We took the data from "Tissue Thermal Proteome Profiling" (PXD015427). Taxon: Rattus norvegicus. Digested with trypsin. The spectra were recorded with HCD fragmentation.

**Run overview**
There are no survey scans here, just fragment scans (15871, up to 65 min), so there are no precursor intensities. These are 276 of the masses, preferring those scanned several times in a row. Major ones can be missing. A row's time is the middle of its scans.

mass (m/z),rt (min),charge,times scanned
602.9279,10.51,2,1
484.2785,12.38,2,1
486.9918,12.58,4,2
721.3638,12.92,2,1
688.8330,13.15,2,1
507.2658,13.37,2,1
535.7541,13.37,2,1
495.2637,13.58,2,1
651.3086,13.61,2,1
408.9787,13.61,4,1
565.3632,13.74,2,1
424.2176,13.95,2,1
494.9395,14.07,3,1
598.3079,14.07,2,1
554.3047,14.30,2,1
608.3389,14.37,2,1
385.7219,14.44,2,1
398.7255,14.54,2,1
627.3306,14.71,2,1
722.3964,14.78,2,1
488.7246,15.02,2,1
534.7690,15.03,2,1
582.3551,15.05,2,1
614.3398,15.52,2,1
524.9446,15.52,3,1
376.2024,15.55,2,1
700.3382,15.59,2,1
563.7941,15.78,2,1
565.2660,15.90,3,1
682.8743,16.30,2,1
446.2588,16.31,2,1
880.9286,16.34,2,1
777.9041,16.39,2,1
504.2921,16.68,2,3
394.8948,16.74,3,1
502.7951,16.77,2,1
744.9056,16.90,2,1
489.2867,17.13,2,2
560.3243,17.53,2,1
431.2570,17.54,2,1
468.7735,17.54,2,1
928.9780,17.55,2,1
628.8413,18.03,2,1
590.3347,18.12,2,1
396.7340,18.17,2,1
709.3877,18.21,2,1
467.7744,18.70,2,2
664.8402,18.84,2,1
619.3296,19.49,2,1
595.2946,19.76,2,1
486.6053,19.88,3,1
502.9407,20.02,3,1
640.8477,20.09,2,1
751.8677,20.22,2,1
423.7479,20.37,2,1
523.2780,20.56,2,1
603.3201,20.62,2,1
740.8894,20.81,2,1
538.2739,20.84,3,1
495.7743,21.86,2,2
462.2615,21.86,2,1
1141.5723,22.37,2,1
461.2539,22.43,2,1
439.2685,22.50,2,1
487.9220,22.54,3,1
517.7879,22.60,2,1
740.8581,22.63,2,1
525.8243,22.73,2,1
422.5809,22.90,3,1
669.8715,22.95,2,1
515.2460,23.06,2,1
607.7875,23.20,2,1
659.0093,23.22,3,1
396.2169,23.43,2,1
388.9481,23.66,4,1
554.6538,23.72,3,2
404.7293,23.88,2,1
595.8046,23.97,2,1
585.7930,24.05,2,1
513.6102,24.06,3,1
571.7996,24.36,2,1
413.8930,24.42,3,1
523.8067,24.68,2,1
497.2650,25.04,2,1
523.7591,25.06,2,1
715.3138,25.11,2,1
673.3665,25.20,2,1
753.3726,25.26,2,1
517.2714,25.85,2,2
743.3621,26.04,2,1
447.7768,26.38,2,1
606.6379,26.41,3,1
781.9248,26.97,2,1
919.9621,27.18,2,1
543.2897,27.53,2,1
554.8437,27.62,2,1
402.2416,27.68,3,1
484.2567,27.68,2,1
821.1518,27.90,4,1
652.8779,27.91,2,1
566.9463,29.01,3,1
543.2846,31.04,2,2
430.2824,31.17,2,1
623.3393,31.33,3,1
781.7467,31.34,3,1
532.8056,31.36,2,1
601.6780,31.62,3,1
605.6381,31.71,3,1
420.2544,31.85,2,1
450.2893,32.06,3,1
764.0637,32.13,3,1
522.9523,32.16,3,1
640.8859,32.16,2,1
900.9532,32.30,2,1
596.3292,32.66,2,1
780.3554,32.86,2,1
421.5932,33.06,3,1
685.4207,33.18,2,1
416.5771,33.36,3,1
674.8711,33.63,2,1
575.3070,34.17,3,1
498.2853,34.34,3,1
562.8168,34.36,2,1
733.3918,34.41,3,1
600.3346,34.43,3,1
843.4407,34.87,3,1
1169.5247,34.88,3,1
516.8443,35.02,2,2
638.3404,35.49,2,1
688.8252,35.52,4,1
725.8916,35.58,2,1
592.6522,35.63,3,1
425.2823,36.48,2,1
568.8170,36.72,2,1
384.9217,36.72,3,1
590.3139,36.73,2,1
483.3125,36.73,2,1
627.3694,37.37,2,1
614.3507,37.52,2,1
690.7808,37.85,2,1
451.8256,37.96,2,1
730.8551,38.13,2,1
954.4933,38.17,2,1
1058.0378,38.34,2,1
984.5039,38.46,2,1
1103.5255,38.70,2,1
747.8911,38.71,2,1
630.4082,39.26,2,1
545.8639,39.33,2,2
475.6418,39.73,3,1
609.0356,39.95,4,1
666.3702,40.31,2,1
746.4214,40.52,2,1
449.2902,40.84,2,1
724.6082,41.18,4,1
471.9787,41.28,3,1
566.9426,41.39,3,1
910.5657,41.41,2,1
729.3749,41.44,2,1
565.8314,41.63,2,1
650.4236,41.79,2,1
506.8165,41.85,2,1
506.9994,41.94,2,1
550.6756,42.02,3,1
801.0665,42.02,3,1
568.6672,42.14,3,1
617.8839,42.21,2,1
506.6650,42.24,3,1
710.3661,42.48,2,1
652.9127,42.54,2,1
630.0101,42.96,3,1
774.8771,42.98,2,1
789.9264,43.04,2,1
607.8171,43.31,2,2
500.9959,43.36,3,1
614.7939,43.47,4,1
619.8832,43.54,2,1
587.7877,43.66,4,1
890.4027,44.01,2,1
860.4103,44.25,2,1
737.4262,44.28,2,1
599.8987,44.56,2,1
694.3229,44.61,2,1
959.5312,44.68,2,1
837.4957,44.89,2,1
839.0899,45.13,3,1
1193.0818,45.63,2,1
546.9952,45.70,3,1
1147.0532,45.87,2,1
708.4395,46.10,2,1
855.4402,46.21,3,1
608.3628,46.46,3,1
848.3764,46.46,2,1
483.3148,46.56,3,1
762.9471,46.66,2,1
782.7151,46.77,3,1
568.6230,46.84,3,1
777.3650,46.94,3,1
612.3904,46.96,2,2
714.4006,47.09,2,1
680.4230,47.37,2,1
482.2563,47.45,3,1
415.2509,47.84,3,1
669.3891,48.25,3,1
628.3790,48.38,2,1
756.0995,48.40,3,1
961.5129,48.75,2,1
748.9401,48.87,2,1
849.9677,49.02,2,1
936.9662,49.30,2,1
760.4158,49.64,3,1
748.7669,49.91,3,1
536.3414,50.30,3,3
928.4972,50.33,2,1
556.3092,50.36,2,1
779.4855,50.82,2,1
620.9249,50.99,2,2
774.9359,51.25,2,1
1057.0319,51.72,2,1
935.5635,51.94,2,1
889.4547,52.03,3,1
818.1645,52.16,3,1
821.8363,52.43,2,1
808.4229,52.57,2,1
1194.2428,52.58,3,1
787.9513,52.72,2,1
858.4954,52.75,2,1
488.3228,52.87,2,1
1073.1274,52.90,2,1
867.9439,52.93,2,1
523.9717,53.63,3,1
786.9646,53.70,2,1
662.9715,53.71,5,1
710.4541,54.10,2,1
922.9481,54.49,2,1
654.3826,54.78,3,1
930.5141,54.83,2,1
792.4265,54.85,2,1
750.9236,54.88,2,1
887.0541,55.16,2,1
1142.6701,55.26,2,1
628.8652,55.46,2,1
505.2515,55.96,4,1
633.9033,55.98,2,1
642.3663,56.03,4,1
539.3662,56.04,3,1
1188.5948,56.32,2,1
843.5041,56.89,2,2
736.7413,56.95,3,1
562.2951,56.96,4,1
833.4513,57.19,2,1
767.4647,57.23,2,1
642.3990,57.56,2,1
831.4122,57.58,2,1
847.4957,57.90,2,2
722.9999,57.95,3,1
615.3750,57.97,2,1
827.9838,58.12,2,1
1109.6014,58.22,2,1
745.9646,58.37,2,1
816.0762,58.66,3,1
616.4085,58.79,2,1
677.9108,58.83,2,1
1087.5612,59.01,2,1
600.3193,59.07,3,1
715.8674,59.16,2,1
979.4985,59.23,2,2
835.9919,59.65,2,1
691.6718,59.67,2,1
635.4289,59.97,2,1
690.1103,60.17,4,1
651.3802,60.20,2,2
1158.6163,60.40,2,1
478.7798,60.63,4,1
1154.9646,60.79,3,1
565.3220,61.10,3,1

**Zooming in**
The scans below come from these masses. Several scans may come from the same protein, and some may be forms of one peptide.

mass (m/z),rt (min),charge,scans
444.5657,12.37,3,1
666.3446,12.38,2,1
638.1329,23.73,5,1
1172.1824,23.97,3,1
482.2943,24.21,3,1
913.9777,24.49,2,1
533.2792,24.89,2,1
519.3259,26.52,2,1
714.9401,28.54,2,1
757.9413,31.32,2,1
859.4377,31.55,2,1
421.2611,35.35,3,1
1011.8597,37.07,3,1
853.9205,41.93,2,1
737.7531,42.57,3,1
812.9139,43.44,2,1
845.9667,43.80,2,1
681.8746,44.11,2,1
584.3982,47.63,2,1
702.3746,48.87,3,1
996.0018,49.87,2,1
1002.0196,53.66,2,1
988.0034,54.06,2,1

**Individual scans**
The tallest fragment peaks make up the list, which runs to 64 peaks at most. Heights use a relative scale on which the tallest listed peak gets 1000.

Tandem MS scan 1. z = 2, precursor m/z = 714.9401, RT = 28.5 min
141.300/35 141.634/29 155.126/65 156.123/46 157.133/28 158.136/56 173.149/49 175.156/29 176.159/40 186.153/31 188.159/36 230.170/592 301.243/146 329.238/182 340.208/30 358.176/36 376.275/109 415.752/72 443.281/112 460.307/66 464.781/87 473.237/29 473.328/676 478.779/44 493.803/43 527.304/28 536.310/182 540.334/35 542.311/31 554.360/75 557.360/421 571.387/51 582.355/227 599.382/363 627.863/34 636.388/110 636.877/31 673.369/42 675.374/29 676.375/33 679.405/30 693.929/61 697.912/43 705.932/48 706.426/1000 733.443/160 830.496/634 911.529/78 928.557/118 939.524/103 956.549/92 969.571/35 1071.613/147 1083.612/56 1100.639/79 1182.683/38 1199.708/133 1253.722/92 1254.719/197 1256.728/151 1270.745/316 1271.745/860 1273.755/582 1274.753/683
Fragment assignments: 230.170: cleaved tag, 301.243: a1, 329.238: b1, 340.208: b4-NH3^2+, 358.176: PPY internal, 376.275: y1, 415.752: y5^2+, 443.281: b2, 473.328: y2, 478.779: b6^2+, 493.803: y6^2+, 527.304: b7^2+, 542.311: y7-NH3^2+, 571.387: a3, 582.355: b3-NH3, 599.382: b3, 636.388: y3, 679.405: b4-NH3, 705.932: p-H2O^2+, 706.426: p-NH3^2+, 733.443: y4, 830.496: y5, 928.557: a6, 939.524: b6-NH3, 956.549: b6, 969.571: y6-NH3, 1083.612: y7-NH3, 1100.639: y7
Best match: [TMT6plex]-VNRPPYPK[TMT6plex] [near certain]

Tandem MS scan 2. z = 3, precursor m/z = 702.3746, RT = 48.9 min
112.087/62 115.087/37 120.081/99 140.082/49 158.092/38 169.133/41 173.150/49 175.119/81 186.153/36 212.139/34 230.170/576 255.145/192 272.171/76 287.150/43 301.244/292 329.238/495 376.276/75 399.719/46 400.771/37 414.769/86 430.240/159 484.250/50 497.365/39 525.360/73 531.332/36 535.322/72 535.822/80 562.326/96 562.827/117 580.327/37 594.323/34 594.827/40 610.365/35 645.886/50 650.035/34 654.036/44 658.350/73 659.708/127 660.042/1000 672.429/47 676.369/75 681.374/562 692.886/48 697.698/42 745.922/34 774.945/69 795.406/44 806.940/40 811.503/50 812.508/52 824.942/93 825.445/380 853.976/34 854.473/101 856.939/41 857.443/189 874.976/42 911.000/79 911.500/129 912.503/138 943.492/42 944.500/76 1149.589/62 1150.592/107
Fragment assignments: 112.087: imm(R-NH3), 120.081: imm(F), 158.092: y1-NH3, 175.119: y1, 230.170: cleaved tag, 255.145: y2-NH3, 272.171: y2, 301.244: a1, 329.238: b1, 414.769: b5^2+, 430.240: y4, 497.365: a3, 525.360: b3, 594.323: b8^2+, 594.827: b8^2+ iso1, 658.350: y6, 672.429: b4, 811.503: b5-NH3, 812.508: b5-NH3 iso1, 854.473: y8-CH4SO
Best match: [TMT6plex]-VPVFRPM[Oxidation]DLM[Oxidation]VEASPR [near certain]

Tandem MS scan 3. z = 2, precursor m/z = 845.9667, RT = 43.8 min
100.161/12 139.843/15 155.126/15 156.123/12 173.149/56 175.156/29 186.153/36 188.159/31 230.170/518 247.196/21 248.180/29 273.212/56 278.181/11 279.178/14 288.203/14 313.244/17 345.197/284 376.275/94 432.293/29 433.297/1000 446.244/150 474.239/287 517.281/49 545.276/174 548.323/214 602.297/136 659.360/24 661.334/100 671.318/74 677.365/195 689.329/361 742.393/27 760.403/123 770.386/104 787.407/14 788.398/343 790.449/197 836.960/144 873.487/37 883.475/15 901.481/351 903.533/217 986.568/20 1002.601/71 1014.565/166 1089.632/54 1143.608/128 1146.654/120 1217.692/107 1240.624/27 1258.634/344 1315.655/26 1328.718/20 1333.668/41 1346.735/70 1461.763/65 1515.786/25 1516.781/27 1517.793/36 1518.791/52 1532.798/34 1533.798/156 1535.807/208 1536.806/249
Fragment assignments: 230.170: cleaved tag, 345.197: b1, 376.275: y1, 433.297: y2, 446.244: a2, 474.239: b2, 517.281: a3, 545.276: b3, 548.323: y3, 602.297: b4, 659.360: y4-H2O, 661.334: a5, 671.318: b5-H2O, 677.365: y4, 689.329: b5, 760.403: a6, 770.386: b6-H2O, 788.398: b6, 790.449: y5, 836.960: p-H2O^2+, 873.487: a7, 883.475: b7-H2O, 901.481: b7, 903.533: y6, 986.568: a8, 1002.601: y7, 1014.565: b8, 1089.632: y8, 1143.608: b9, 1146.654: y9, 1217.692: y10, 1240.624: b10-H2O, 1258.634: b10, 1315.655: b11, 1328.718: y11-H2O, 1346.735: y11
Best match: [TMT6plex]-DEAGSVLLEDGK[TMT6plex] [near certain]

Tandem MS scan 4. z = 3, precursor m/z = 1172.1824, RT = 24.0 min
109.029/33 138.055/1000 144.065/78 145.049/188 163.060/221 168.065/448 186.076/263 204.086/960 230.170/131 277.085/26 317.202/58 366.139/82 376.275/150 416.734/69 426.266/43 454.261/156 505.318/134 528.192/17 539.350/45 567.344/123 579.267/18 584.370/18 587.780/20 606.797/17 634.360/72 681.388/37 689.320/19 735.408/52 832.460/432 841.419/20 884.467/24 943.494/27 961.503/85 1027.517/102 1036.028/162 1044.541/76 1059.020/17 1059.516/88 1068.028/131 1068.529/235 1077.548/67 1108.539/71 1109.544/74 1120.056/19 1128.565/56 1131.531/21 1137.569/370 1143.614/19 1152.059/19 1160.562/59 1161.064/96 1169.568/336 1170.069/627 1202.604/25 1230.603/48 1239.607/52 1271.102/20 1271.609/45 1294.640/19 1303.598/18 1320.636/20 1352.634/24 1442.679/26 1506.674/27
Fragment assignments: 138.055: HexNAc fragment oxonium, 144.065: HexNAc fragment oxonium, 168.065: HexNAc-2H2O oxonium, 186.076: HexNAc-H2O oxonium, 204.086: HexNAc oxonium, 230.170: cleaved tag, 277.085: M[Oxidation]E internal, 317.202: b1, 366.139: HexHexNAc oxonium, 376.275: y1, 416.734: y5^2+, 426.266: a2, 454.261: b2, 505.318: y2, 528.192: Hex2HexNAc oxonium, 539.350: a3, 567.344: b3, 579.267: b8-NH3^2+, 587.780: b8^2+, 634.360: y3, 681.388: b4, 735.408: y4, 832.460: y5, 841.419: b5, 943.494: y6-H2O, 961.503: y6, 1027.517: b7, 1044.541: y7-CH4SO, 1068.028: Y0^2+, 1068.529: Y0^2+ iso1, 1108.539: y7, 1109.544: y7 iso1, 1143.614: y8-CH4SO, 1169.568: Y1^2+, 1170.069: Y1^2+ iso1, 1271.102: Y2^2+, 1271.609: Y2^2+ iso1, 1294.640: y9, 1303.598: b9
Best match: [TMT6plex]-SHIN[Glycan:HexNAc2Hex6]C[Carbamidomethyl]SVM[Oxidation]EPTEEK[TMT6plex] isolated at M+1 [very likely]

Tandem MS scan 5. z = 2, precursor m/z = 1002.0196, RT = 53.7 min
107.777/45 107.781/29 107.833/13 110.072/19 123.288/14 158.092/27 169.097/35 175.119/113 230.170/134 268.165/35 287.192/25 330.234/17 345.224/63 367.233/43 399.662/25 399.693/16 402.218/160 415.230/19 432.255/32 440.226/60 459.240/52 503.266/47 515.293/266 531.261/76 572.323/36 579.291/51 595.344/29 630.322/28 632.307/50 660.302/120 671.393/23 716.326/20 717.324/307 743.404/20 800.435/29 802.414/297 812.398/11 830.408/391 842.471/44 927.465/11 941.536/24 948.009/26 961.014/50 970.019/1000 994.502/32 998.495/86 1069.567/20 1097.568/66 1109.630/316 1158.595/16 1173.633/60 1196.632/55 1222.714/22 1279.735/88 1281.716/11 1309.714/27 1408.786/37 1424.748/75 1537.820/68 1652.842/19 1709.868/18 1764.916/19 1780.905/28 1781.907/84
Fragment assignments: 158.092: y1-NH3, 175.119: y1, 230.170: cleaved tag, 268.165: GIP internal, 287.192: b1, 345.224: y3, 367.233: PAVV internal, 402.218: b2, 415.230: y4-NH3, 432.255: y4, 503.266: y9^2+, 515.293: y5-CH4SO, 531.261: b3, 579.291: y5, 595.344: PAVVID internal, 630.322: y6-CH4SO, 632.307: a4, 660.302: b4, 717.324: b5, 743.404: y7-CH4SO, 802.414: a6, 812.398: b6-H2O, 830.408: b6, 842.471: y8-CH4SO, 927.465: b7, 941.536: y9-CH4SO, 970.019: p-CH4SO^2+, 998.495: b8, 1069.567: a9, 1097.568: b9, 1109.630: y11-CH4SO, 1173.633: y11, 1196.632: b10, 1222.714: y12-CH4SO, 1279.735: y13-CH4SO, 1281.716: a11, 1309.714: b11, 1408.786: y14-CH4SO, 1424.748: b12, 1537.820: y15-CH4SO, 1652.842: y16-CH4SO, 1764.916: b16-CH4SO
Best match: [TMT6plex]-GDEEGIPAVVIDM[Oxidation]SGLR [near certain]

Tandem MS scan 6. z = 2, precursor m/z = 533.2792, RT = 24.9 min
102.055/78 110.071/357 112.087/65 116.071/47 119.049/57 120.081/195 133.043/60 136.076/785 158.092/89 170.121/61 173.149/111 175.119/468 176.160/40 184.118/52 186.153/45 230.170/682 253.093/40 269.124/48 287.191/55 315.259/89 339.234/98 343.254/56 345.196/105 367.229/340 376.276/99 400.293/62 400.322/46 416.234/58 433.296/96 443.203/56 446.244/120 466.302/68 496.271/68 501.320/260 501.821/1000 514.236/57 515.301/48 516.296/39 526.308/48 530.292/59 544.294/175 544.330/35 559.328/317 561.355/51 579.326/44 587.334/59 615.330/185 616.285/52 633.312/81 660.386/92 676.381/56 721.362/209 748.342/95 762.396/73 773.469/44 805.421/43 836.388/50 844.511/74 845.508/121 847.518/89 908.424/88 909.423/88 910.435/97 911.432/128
Fragment assignments: 102.055: imm(E), 112.087: imm(R-NH3), 120.081: imm(F), 158.092: y1-NH3, 175.119: y1, 230.170: cleaved tag, 345.196: b1, 416.234: b2, 516.296: a3, 544.294: b3, 587.334: a4, 615.330: b4, 721.362: y6, 762.396: b5
Best match: [TMT6plex]-DAQAFER [very likely]
Likely co-fragmented peptide: [TMT6plex]-DTLPHEDQGK[TMT6plex], 3+, precursor 533.29. Ions: 376.276: y1, 433.296: y2, 446.244: b2, 559.328: b3, 561.355: y3, 676.381: y4, 805.421: y5

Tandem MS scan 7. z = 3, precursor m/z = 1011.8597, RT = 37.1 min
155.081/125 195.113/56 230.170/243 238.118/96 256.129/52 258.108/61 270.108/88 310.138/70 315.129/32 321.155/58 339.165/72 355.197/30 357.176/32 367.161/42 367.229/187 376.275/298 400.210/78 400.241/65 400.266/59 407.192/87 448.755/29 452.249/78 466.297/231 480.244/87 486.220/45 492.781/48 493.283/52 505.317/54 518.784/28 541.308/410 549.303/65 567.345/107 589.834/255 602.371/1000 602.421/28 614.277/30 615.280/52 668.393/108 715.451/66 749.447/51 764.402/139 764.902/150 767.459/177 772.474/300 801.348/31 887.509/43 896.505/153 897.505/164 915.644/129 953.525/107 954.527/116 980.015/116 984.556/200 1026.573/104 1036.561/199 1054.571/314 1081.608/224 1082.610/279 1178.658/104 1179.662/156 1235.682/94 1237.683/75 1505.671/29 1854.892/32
Fragment assignments: 155.081: PG internal, 195.113: PP internal, 230.170: cleaved tag, 238.118: GTP-H2O internal, 256.129: GTP internal, 258.108: EQ internal, 270.108: PDG internal, 310.138: PPD internal, 315.129: QEG internal, 357.176: TPGT internal, 367.161: PPDG internal, 367.229: b1, 376.275: y1, 407.192: PPPD internal, 448.755: b6^2+, 466.297: b2, 480.244: PPDGL internal, 486.220: PGTTE internal, 492.781: y7^2+, 493.283: y7^2+ iso1, 505.317: y2, 518.784: b8-H2O^2+, 541.308: y8^2+, 567.345: b3, 589.834: y9^2+, 602.371: y3, 614.277: PGTTEQ internal, 615.280: PGTTEQ internal iso1, 668.393: b4, 715.451: y4, 749.447: b5-H2O, 767.459: b5, 772.474: y5, 887.509: y6, 896.505: b6, 897.505: b6 iso1, 953.525: b7, 954.527: b7 iso1, 984.556: y7, 1026.573: a8, 1036.561: b8-H2O, 1054.571: b8, 1081.608: y8, 1082.610: y8 iso1, 1178.658: y9, 1179.662: y9 iso1, 1235.682: y10
Best match: [TMT6plex]-HVTTVEGTPGTTEQEGPPPDGLPEK[TMT6plex] isolated at M+2 [very likely]; [TMT6plex]-HVTTVEGTPGTTEQ[Deamidated]EGPPPDGLPEK[TMT6plex] isolated at M+1 [long shot]
The 1 Da shift has two readings: isotope or deamidation.

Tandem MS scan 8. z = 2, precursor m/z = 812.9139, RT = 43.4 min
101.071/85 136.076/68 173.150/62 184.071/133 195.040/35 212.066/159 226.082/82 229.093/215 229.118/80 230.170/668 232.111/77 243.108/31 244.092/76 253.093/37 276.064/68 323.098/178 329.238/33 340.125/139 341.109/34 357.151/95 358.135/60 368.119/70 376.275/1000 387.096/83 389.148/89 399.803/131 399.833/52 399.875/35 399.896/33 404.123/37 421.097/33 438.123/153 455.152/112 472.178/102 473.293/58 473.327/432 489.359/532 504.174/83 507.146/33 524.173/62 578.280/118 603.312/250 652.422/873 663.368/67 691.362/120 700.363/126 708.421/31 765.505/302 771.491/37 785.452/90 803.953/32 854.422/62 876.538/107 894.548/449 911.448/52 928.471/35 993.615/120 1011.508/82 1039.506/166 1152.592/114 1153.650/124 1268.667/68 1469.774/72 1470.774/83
Fragment assignments: 101.071: imm(Q), 136.076: imm(Y), 212.066: b2-NH3, 229.093: b2, 229.118: VE internal, 230.170: cleaved tag, 243.108: NQ internal, 244.092: QD internal, 276.064: DC[Carbamidomethyl] internal, 340.125: b3-NH3, 357.151: b3, 358.135: NQD internal, 376.275: y1, 389.148: C[Carbamidomethyl]VE internal, 404.123: QDC[Carbamidomethyl] internal, 455.152: b4-NH3, 472.178: b4, 489.359: y2, 504.174: DC[Carbamidomethyl]VE internal, 652.422: y3, 765.505: y4, 876.538: y5-H2O, 894.548: y5, 993.615: y6, 1153.650: y7, 1268.667: y8
Best match: NNQDC[Carbamidomethyl]VEIYIK[TMT6plex] [near certain]

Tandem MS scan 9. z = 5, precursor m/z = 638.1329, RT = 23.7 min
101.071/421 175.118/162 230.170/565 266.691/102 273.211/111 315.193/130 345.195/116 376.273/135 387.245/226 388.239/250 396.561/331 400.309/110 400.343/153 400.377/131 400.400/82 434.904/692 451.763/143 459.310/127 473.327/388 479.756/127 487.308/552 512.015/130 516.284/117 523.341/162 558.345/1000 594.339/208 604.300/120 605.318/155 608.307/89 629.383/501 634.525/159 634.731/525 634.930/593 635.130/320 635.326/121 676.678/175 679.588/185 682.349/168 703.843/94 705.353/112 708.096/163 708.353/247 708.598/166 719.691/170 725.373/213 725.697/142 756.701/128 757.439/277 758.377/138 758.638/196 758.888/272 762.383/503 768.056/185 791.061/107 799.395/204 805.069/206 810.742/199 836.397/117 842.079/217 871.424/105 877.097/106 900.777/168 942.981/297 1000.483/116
Fragment assignments: 101.071: imm(Q), 230.170: cleaved tag, 273.211: a1, 376.273: y1, 387.245: y5^2+, 388.239: b2, 396.561: y8^3+, 434.904: y9^3+, 451.763: y6^2+, 459.310: a3, 473.327: y2, 487.308: b3, 516.284: y7^2+, 558.345: b4, 594.339: y8^2+, 629.383: b5, 634.525: p-H2O^5+, 634.731: p-NH3^5+, 634.930: p-NH3^5+ iso1, 635.130: p-NH3^5+ iso2, 635.326: p-NH3^5+ iso3, 682.349: y15^3+, 725.373: y16^3+, 757.439: b6, 762.383: b18^3+, 768.056: y17^3+, 810.742: y18^3+, 877.097: y20^3+, 900.777: y21^3+, 942.981: b15^2+, 1000.483: b16^2+
Best match: [TMT6plex]-ASVAAQQQEETQRVEDREEGSRPK[TMT6plex] [very likely]

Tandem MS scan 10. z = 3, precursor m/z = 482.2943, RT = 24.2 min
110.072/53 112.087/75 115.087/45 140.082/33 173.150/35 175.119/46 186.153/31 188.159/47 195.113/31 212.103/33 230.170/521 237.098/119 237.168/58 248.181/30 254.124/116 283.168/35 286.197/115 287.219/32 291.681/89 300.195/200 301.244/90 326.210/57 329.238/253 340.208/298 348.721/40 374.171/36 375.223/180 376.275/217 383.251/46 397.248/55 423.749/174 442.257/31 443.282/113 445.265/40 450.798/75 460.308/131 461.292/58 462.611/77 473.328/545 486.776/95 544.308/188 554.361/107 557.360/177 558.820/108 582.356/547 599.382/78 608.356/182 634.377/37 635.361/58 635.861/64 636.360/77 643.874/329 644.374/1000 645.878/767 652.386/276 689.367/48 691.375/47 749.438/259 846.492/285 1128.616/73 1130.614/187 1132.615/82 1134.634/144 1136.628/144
Fragment assignments: no assignments
Best match: not identified

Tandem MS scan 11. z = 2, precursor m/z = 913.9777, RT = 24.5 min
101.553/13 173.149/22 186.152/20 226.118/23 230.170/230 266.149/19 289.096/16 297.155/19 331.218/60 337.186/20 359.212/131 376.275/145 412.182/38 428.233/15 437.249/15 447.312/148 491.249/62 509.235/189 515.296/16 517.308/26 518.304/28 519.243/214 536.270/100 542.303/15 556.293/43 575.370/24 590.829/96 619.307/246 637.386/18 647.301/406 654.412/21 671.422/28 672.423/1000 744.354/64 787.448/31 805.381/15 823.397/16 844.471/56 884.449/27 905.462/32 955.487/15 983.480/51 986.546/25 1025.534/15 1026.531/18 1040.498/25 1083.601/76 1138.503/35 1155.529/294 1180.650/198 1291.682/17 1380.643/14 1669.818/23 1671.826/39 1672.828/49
Fragment assignments: 226.118: QP internal, 230.170: cleaved tag, 266.149: PPA internal, 289.096: C[Carbamidomethyl]Q internal, 297.155: PQA internal, 331.218: a1, 337.186: PPAA internal, 359.212: b1, 376.275: y1, 412.182: DPQA internal, 447.312: y2, 491.249: a2, 509.235: PPAAGD internal, 519.243: b2, 542.303: y9^2+, 575.370: y3, 590.829: y10^2+, 619.307: a3, 647.301: b3, 654.412: y4-H2O, 672.423: y4, 744.354: b4, 787.448: y5, 823.397: b5-H2O, 844.471: y6, 905.462: p-NH3^2+, 955.487: a7, 983.480: b7, 986.546: y8, 1040.498: b8, 1083.601: y9, 1138.503: b9-NH3, 1155.529: b9, 1180.650: y10, 1291.682: y11-NH3, 1380.643: b11
Best match: [TMT6plex]-EC[Carbamidomethyl]QPPAAGDPQAK[TMT6plex] [near certain]

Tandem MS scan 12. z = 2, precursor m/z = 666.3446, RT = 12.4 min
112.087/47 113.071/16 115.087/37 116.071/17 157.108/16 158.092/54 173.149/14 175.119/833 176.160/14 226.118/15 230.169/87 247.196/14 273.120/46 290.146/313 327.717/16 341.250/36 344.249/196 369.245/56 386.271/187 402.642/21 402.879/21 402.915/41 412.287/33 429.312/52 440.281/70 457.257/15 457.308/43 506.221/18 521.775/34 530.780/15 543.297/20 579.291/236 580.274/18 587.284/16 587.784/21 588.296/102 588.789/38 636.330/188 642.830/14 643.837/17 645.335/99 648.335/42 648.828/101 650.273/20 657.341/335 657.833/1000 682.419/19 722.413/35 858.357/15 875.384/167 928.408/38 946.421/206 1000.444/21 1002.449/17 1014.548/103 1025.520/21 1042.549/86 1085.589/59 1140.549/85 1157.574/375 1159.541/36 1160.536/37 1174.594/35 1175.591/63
Fragment assignments: 112.087: imm(R-NH3), 157.108: y1-H2O, 158.092: y1-NH3, 175.119: y1, 226.118: PQ internal, 230.169: cleaved tag, 273.120: y2-NH3, 290.146: y2, 386.271: b1, 429.312: a2, 440.281: b2-NH3, 457.257: b7^2+, 457.308: b2, 506.221: y4, 521.775: b8^2+, 579.291: b9^2+, 650.273: y6, 657.341: p-H2O^2+, 657.833: p-NH3^2+, 682.419: b4, 722.413: b5-NH3, 858.357: y8-NH3, 875.384: y8, 928.408: y9-H2O, 946.421: y9, 1014.548: a8, 1025.520: b8-NH3, 1042.549: b8, 1140.549: b9-NH3, 1157.574: b9
Best match: [TMT6plex]-RAPQGSSEDR [near certain]

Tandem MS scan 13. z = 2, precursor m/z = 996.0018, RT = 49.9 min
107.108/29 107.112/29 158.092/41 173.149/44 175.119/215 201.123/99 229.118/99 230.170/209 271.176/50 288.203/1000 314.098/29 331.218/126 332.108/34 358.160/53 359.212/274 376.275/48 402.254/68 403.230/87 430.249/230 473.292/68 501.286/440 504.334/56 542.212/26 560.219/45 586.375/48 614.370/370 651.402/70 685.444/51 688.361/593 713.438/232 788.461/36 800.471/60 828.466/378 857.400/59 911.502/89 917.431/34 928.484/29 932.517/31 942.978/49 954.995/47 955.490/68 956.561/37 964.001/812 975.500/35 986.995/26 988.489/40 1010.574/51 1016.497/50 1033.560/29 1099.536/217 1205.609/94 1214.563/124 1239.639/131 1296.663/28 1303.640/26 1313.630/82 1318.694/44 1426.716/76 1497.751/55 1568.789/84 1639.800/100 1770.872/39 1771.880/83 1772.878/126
Fragment assignments: 158.092: y1-NH3, 175.119: y1, 201.123: VE-CO internal, 229.118: VE internal, 230.170: cleaved tag, 271.176: y2-NH3, 288.203: y2, 331.218: a1, 358.160: EDL internal, 359.212: b1, 402.254: a2, 403.230: y3, 430.249: b2, 473.292: a3, 501.286: b3, 586.375: a4, 614.370: b4, 685.444: a5, 688.361: y6, 713.438: b5, 800.471: a6, 828.466: b6, 911.502: b7-CH4SO, 917.431: y8, 964.001: p-CH4SO^2+, 975.500: b7, 986.995: p-H2O^2+, 1010.574: b8-CH4SO, 1016.497: y9, 1099.536: y10-CH4SO, 1214.563: y11-CH4SO, 1239.639: b10-CH4SO, 1296.663: b11-CH4SO, 1303.640: b10, 1313.630: y12-CH4SO, 1426.716: y13-CH4SO, 1497.751: y14-CH4SO, 1568.789: y15-CH4SO, 1639.800: b14-CH4SO
Best match: [TMT6plex]-EAALVDM[Oxidation]VNDGVEDLR [near certain]

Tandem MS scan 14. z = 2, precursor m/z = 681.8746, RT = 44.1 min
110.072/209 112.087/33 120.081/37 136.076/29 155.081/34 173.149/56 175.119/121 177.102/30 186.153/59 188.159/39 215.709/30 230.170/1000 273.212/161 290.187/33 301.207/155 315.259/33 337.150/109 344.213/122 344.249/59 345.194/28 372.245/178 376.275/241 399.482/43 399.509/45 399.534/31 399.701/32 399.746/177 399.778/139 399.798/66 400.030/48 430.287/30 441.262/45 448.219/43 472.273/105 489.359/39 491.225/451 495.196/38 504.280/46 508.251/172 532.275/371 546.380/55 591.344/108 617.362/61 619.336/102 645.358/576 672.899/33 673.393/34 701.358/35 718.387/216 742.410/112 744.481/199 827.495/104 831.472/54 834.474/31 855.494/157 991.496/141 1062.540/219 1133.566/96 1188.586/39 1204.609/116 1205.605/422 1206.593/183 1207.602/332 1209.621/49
Fragment assignments: 112.087: imm(R-NH3), 136.076: imm(Y), 175.119: y1, 230.170: cleaved tag, 273.212: a1, 301.207: b1, 344.249: a2, 372.245: b2, 491.225: y4-NH3, 504.280: a3, 508.251: y4, 532.275: b3, 617.362: a4, 645.358: b4, 701.358: y6-NH3, 718.387: y6, 742.410: b5, 827.495: a6, 831.472: y7, 855.494: b6, 991.496: y8, 1062.540: y9
Best match: [TMT6plex]-AAC[Carbamidomethyl]LPLP[Oxidation]GYR [toss-up]

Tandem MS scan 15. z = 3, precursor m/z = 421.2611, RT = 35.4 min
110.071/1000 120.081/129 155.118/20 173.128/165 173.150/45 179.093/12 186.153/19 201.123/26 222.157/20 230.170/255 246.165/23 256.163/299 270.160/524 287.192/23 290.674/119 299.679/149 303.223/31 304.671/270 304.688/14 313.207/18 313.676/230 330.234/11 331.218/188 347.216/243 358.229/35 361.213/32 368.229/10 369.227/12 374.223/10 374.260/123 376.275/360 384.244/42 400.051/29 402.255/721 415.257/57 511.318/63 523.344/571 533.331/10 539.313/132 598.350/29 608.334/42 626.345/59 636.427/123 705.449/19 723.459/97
Fragment assignments: 110.071: imm(H), 120.081: imm(F), 173.128: SL-CO internal, 201.123: SL internal, 230.170: cleaved tag, 270.160: b3^2+, 303.223: a1, 304.671: b4-H2O^2+, 313.676: b4^2+, 331.218: b1, 361.213: b5-H2O^2+, 374.260: a2, 376.275: y1, 384.244: b2-H2O, 402.255: b2, 415.257: p-H2O^3+, 511.318: a3, 523.344: y2, 539.313: b3, 598.350: a4, 608.334: b4-H2O, 626.345: b4, 636.427: y3, 705.449: y4-H2O, 723.459: y4
Best match: [TMT6plex]-TAHSLFK[TMT6plex] [near certain]

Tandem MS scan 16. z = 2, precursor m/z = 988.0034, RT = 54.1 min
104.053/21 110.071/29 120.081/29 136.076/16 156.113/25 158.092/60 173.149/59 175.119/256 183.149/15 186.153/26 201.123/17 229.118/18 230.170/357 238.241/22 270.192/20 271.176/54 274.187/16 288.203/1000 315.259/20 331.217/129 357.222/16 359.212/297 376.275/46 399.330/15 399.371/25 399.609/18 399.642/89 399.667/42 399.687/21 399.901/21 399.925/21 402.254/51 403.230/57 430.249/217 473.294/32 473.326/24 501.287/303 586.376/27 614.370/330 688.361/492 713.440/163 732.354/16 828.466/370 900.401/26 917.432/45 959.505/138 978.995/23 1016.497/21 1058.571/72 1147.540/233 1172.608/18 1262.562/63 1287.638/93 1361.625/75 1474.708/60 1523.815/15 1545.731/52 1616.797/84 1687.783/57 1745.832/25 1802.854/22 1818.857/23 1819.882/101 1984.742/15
Compared with scan 13, this peptide measures about 16.00 Da lighter. Recurring here: scan 13's b5, b6, y1, y2, y3, y6, y8 and y9. Moved by the same mass: that scan's b7 to 959.505, b10 to 1287.638.
Fragment assignments: 104.053: imm(M), 158.092: y1-NH3, 175.119: y1, 201.123: VE-CO internal, 229.118: VE internal, 230.170: cleaved tag, 270.192: y2-H2O, 271.176: y2-NH3, 288.203: y2, 331.217: a1, 359.212: b1, 402.254: a2, 403.230: y3, 430.249: b2, 473.294: a3, 501.287: b3, 586.376: a4, 614.370: b4, 688.361: y6, 713.440: b5, 828.466: b6, 900.401: y8-NH3, 917.432: y8, 959.505: b7, 978.995: p-H2O^2+, 1016.497: y9, 1058.571: b8, 1147.540: y10, 1172.608: b9, 1262.562: y11, 1287.638: b10, 1361.625: y12, 1474.708: y13, 1616.797: y15, 1687.783: b14
Best match: [TMT6plex]-EAALVDMVNDGVEDLR [near certain]

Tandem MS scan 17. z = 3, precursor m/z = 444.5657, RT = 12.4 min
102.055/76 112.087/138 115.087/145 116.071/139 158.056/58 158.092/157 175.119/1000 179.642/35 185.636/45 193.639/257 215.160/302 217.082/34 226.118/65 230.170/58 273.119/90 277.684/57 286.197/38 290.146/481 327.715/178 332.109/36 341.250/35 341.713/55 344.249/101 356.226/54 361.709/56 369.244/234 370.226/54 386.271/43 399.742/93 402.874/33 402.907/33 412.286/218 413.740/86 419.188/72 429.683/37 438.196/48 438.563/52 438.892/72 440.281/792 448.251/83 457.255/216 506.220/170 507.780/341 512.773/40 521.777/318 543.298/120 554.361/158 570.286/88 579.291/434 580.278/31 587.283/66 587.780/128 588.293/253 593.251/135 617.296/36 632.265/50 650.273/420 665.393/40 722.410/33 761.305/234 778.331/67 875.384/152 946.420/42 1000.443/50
The same neutral mass as scan 12, in a different charge state and at about the same time. Recurring here: that scan's b8^2+, b9^2+, y1, y2, y4, y6, y8 and y9.
Fragment assignments: 102.055: imm(E), 112.087: imm(R-NH3), 158.092: y1-NH3, 175.119: y1, 193.639: b1^2+, 217.082: SE internal, 226.118: PQ internal, 230.170: cleaved tag, 273.119: y2-NH3, 277.684: b3^2+, 290.146: y2, 332.109: SED internal, 341.713: b4^2+, 361.709: b5-NH3^2+, 370.226: b5^2+, 386.271: b1, 413.740: b6^2+, 419.188: y3, 429.683: y8-NH3^2+, 438.196: y8^2+, 438.563: p-H2O^3+, 438.892: p-NH3^3+, 440.281: b2-NH3, 448.251: b7-H2O^2+, 457.255: b7^2+, 506.220: y4, 512.773: b8-H2O^2+, 521.777: b8^2+, 554.361: b3, 570.286: b9-H2O^2+, 579.291: b9^2+, 593.251: y5, 632.265: y6-H2O, 650.273: y6, 665.393: b4-NH3, 722.410: b5-NH3, 761.305: y7-NH3, 778.331: y7, 875.384: y8, 946.420: y9
Best match: [TMT6plex]-RAPQGSSEDR [near certain]

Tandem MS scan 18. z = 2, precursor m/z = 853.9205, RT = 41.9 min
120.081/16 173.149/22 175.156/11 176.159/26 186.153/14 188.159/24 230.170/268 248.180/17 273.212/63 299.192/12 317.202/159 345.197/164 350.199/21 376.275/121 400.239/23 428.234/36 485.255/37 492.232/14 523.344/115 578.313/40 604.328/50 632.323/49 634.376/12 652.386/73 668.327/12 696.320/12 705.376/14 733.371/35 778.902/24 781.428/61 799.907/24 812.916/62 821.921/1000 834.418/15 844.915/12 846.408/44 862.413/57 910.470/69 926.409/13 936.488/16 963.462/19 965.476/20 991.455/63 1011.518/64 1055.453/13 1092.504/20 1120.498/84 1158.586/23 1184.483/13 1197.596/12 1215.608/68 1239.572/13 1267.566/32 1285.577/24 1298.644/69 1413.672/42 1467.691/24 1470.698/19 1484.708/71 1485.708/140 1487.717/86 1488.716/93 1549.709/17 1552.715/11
Fragment assignments: 120.081: imm(F), 230.170: cleaved tag, 317.202: a1, 345.197: b1, 376.275: y1, 428.234: b2-CH4SO, 485.255: b3-CH4SO, 492.232: b2, 523.344: y2, 632.323: b4-CH4SO, 634.376: y3-H2O, 652.386: y3, 668.327: a4, 696.320: b4, 733.371: b5-CH4SO, 781.428: y4, 821.921: p-CH4SO^2+, 844.915: p-H2O^2+, 862.413: b6-CH4SO, 910.470: y5, 926.409: b6, 991.455: b7-CH4SO, 1011.518: y6, 1055.453: b7, 1120.498: b8-CH4SO, 1158.586: y7, 1197.596: y8-H2O, 1215.608: y8, 1267.566: b9-CH4SO, 1298.644: y9-CH4SO
Best match: [TMT6plex]-DM[Oxidation]GFTEEEFK[TMT6plex] [near certain]

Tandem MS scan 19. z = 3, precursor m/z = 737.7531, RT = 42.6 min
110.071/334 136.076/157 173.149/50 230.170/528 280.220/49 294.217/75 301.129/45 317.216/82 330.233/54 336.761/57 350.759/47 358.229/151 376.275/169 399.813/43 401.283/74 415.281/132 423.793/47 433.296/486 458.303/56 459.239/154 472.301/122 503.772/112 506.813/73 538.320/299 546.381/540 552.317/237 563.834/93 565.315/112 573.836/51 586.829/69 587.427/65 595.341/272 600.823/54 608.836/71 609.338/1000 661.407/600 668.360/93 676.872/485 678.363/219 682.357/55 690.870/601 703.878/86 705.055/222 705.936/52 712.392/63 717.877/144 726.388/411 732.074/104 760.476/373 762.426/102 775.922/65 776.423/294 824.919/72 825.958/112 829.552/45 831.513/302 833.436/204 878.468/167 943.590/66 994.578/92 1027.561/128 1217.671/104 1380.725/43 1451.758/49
Fragment assignments: 136.076: imm(Y), 230.170: cleaved tag, 294.217: b1^2+, 350.759: b2^2+, 376.275: y1, 415.281: b3^2+, 433.296: y2, 472.301: b4^2+, 546.381: y3, 552.317: b5^2+, 587.427: b1, 600.823: b6-NH3^2+, 609.338: b6^2+, 661.407: y4, 682.357: b7-NH3^2+, 690.870: b7^2+, 717.877: b8-NH3^2+, 726.388: b8^2+, 732.074: p-NH3^3+, 760.476: y5, 775.922: b9^2+, 824.919: b10-NH3^2+, 829.552: b3, 831.513: y6, 833.436: b10^2+, 943.590: b4, 994.578: y7, 1217.671: b6, 1380.725: b7, 1451.758: b8
Best match: [TMT6plex]-K[TMT6plex]LENC[Carbamidomethyl]NYAVDLGK[TMT6plex] [near certain]

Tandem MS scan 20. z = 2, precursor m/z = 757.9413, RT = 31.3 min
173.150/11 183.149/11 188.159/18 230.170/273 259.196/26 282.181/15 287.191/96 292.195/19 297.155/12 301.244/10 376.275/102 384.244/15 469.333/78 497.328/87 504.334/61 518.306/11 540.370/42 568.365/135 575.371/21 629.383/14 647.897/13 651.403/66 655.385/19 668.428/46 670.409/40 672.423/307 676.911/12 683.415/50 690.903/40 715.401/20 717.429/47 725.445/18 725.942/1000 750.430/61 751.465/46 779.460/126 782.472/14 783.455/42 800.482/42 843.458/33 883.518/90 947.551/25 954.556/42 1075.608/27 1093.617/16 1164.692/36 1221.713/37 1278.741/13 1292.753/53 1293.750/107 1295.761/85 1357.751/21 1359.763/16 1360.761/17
Fragment assignments: 230.170: cleaved tag, 259.196: a1, 282.181: PLA internal, 287.191: b1, 297.155: QPA internal, 376.275: y1, 384.244: b2, 469.333: a3, 497.328: b3, 504.334: y2, 540.370: a4, 568.365: b4, 575.371: y3, 651.403: b5-CH4SO, 672.423: y4, 715.401: b5, 725.942: p-CH4SO^2+, 779.460: b6-CH4SO, 783.455: y5-NH3, 800.482: y5, 843.458: b6, 883.518: y6-CH4SO, 947.551: b8-CH4SO, 954.556: y7-CH4SO, 1075.608: b9-CH4SO, 1164.692: y9-CH4SO
Best match: [TMT6plex]-GPLAM[Oxidation]QPAQK[TMT6plex] [near certain]

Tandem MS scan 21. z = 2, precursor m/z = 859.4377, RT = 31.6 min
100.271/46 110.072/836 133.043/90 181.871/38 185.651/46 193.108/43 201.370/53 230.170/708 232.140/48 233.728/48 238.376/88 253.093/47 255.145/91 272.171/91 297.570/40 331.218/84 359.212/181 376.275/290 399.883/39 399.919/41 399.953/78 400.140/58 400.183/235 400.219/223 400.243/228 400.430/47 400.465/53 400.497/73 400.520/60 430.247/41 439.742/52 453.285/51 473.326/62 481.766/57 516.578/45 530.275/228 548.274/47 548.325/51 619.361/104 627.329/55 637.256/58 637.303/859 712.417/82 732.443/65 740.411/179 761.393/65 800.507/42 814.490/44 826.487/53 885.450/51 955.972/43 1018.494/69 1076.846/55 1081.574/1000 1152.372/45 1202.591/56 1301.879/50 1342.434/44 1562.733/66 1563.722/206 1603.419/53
Fragment assignments: 230.170: cleaved tag, 255.145: y2-NH3, 272.171: y2, 331.218: a1, 359.212: b1, 637.303: b3, 885.450: y8, 1018.494: b7, 1081.574: y10
Best match: [TMT6plex]-EYDPVGQTVNNPR [very likely]

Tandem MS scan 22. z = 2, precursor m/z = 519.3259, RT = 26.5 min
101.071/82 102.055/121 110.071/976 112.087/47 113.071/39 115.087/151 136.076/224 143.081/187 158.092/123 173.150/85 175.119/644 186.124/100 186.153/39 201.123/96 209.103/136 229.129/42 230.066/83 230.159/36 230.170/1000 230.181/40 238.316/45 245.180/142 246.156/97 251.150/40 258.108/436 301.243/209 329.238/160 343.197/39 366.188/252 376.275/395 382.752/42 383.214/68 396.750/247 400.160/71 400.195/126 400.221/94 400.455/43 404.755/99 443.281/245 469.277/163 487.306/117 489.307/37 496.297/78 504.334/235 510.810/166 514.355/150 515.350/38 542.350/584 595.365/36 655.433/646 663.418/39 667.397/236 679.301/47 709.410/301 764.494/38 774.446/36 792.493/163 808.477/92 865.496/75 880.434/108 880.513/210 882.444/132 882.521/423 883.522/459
Fragment assignments: 110.071: imm(H), 112.087: imm(R-NH3), 158.092: y1-NH3, 175.119: y1, 209.103: HA internal, 229.129: y2-NH3, 230.170: cleaved tag, 246.156: y2, 251.150: IH internal, 301.243: a1, 329.238: b1, 366.188: y3-NH3, 383.214: y3, 396.750: b5^2+, 443.281: b2, 496.297: y4, 510.810: p-NH3^2+, 514.355: a3, 542.350: b3, 595.365: y5, 655.433: b4, 709.410: y6, 764.494: a5, 792.493: b5
Best match: [TMT6plex]-VNVIHAR [near certain]

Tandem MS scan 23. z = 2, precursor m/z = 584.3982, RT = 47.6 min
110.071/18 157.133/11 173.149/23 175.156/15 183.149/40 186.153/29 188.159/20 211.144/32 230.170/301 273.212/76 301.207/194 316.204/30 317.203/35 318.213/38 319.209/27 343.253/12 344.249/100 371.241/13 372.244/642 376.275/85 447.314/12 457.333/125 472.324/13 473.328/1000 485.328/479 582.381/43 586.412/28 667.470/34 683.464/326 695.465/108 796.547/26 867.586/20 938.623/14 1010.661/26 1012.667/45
Fragment assignments: 183.149: IP-CO internal, 211.144: IP internal, 230.170: cleaved tag, 273.212: a1, 301.207: b1, 344.249: a2, 372.244: b2, 376.275: y1, 457.333: a3, 473.328: y2, 485.328: b3, 582.381: b4, 586.412: y3, 667.470: a5, 683.464: y4, 695.465: b5, 796.547: y5, 867.586: y6
Best match: [TMT6plex]-AAIPIPK[TMT6plex] [near certain]

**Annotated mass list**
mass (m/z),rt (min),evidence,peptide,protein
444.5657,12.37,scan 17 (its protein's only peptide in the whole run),[TMT6plex]-RAPQGSSEDR,Exosc6 (rests on one peptide)
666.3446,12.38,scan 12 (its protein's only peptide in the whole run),[TMT6plex]-RAPQGSSEDR,Exosc6 (rests on one peptide)
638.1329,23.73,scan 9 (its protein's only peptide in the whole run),[TMT6plex]-ASVAAQQQEETQRVEDREEGSRPK[TMT6plex],Zfp598 (rests on one peptide)
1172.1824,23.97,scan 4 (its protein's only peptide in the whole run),[TMT6plex]-SHIN[Glycan:HexNAc2Hex6]C[Carbamidomethyl]SVM[Oxidation]EPTEEK[TMT6plex] isolated at M+1,Ctsc (rests on one peptide)
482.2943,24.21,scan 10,unknown,-
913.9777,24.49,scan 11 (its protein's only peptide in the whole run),[TMT6plex]-EC[Carbamidomethyl]QPPAAGDPQAK[TMT6plex],Tbc1d9b (rests on one peptide)
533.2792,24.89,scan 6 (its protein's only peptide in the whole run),[TMT6plex]-DAQAFER,Itgb7 (rests on one peptide)
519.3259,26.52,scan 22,[TMT6plex]-VNVIHAR,Ap2m1
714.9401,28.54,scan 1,[TMT6plex]-VNRPPYPK[TMT6plex],Lcp1
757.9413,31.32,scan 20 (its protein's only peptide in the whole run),[TMT6plex]-GPLAM[Oxidation]QPAQK[TMT6plex],Ms4a1 (rests on one peptide)
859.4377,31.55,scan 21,[TMT6plex]-EYDPVGQTVNNPR,Cse1l
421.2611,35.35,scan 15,[TMT6plex]-TAHSLFK[TMT6plex],Cse1l
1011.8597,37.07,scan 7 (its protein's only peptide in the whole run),[TMT6plex]-HVTTVEGTPGTTEQEGPPPDGLPEK[TMT6plex] isolated at M+2,Arid1a (rests on one peptide)
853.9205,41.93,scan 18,[TMT6plex]-DM[Oxidation]GFTEEEFK[TMT6plex],Ada
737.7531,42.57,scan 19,[TMT6plex]-K[TMT6plex]LENC[Carbamidomethyl]NYAVDLGK[TMT6plex],Lcp1
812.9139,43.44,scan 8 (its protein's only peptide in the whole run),NNQDC[Carbamidomethyl]VEIYIK[TMT6plex],Selp (rests on one peptide)
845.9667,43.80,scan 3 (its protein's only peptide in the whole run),[TMT6plex]-DEAGSVLLEDGK[TMT6plex],Sema4b (rests on one peptide)
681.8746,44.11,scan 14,[TMT6plex]-AAC[Carbamidomethyl]LPLP[Oxidation]GYR (uncertain),"Lcp1, if the peptide is right"
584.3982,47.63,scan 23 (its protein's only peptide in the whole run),[TMT6plex]-AAIPIPK[TMT6plex],Ctsc (rests on one peptide)
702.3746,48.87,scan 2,[TMT6plex]-VPVFRPM[Oxidation]DLM[Oxidation]VEASPR,Ppp2r2a
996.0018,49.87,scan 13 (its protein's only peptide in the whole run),[TMT6plex]-EAALVDM[Oxidation]VNDGVEDLR,Gstp1 (rests on one peptide)
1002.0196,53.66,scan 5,[TMT6plex]-GDEEGIPAVVIDM[Oxidation]SGLR,Lcp1
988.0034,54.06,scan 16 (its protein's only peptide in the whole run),[TMT6plex]-EAALVDMVNDGVEDLR,Gstp1 (rests on one peptide)

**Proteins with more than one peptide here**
- Scans 1, 5 and 19: 3 peptides of Lymphocyte cytosolic protein 1 (Lcp1, A0A8I6G984). These scans cover residues 402-418, 534-541 and 548-560 of its 719 residues. Scan 14 may belong here too.
- Scans 4 and 23: 2 peptides of Dipeptidyl peptidase 1 (Ctsc, P80067). These scans cover residues 50-63 and 455-461 of its 462 residues.
- Scans 15 and 21: 2 peptides of Exportin-2 (Cse1l, A0ABK0L107). These scans cover residues 152-158 and 913-925 of its 978 residues.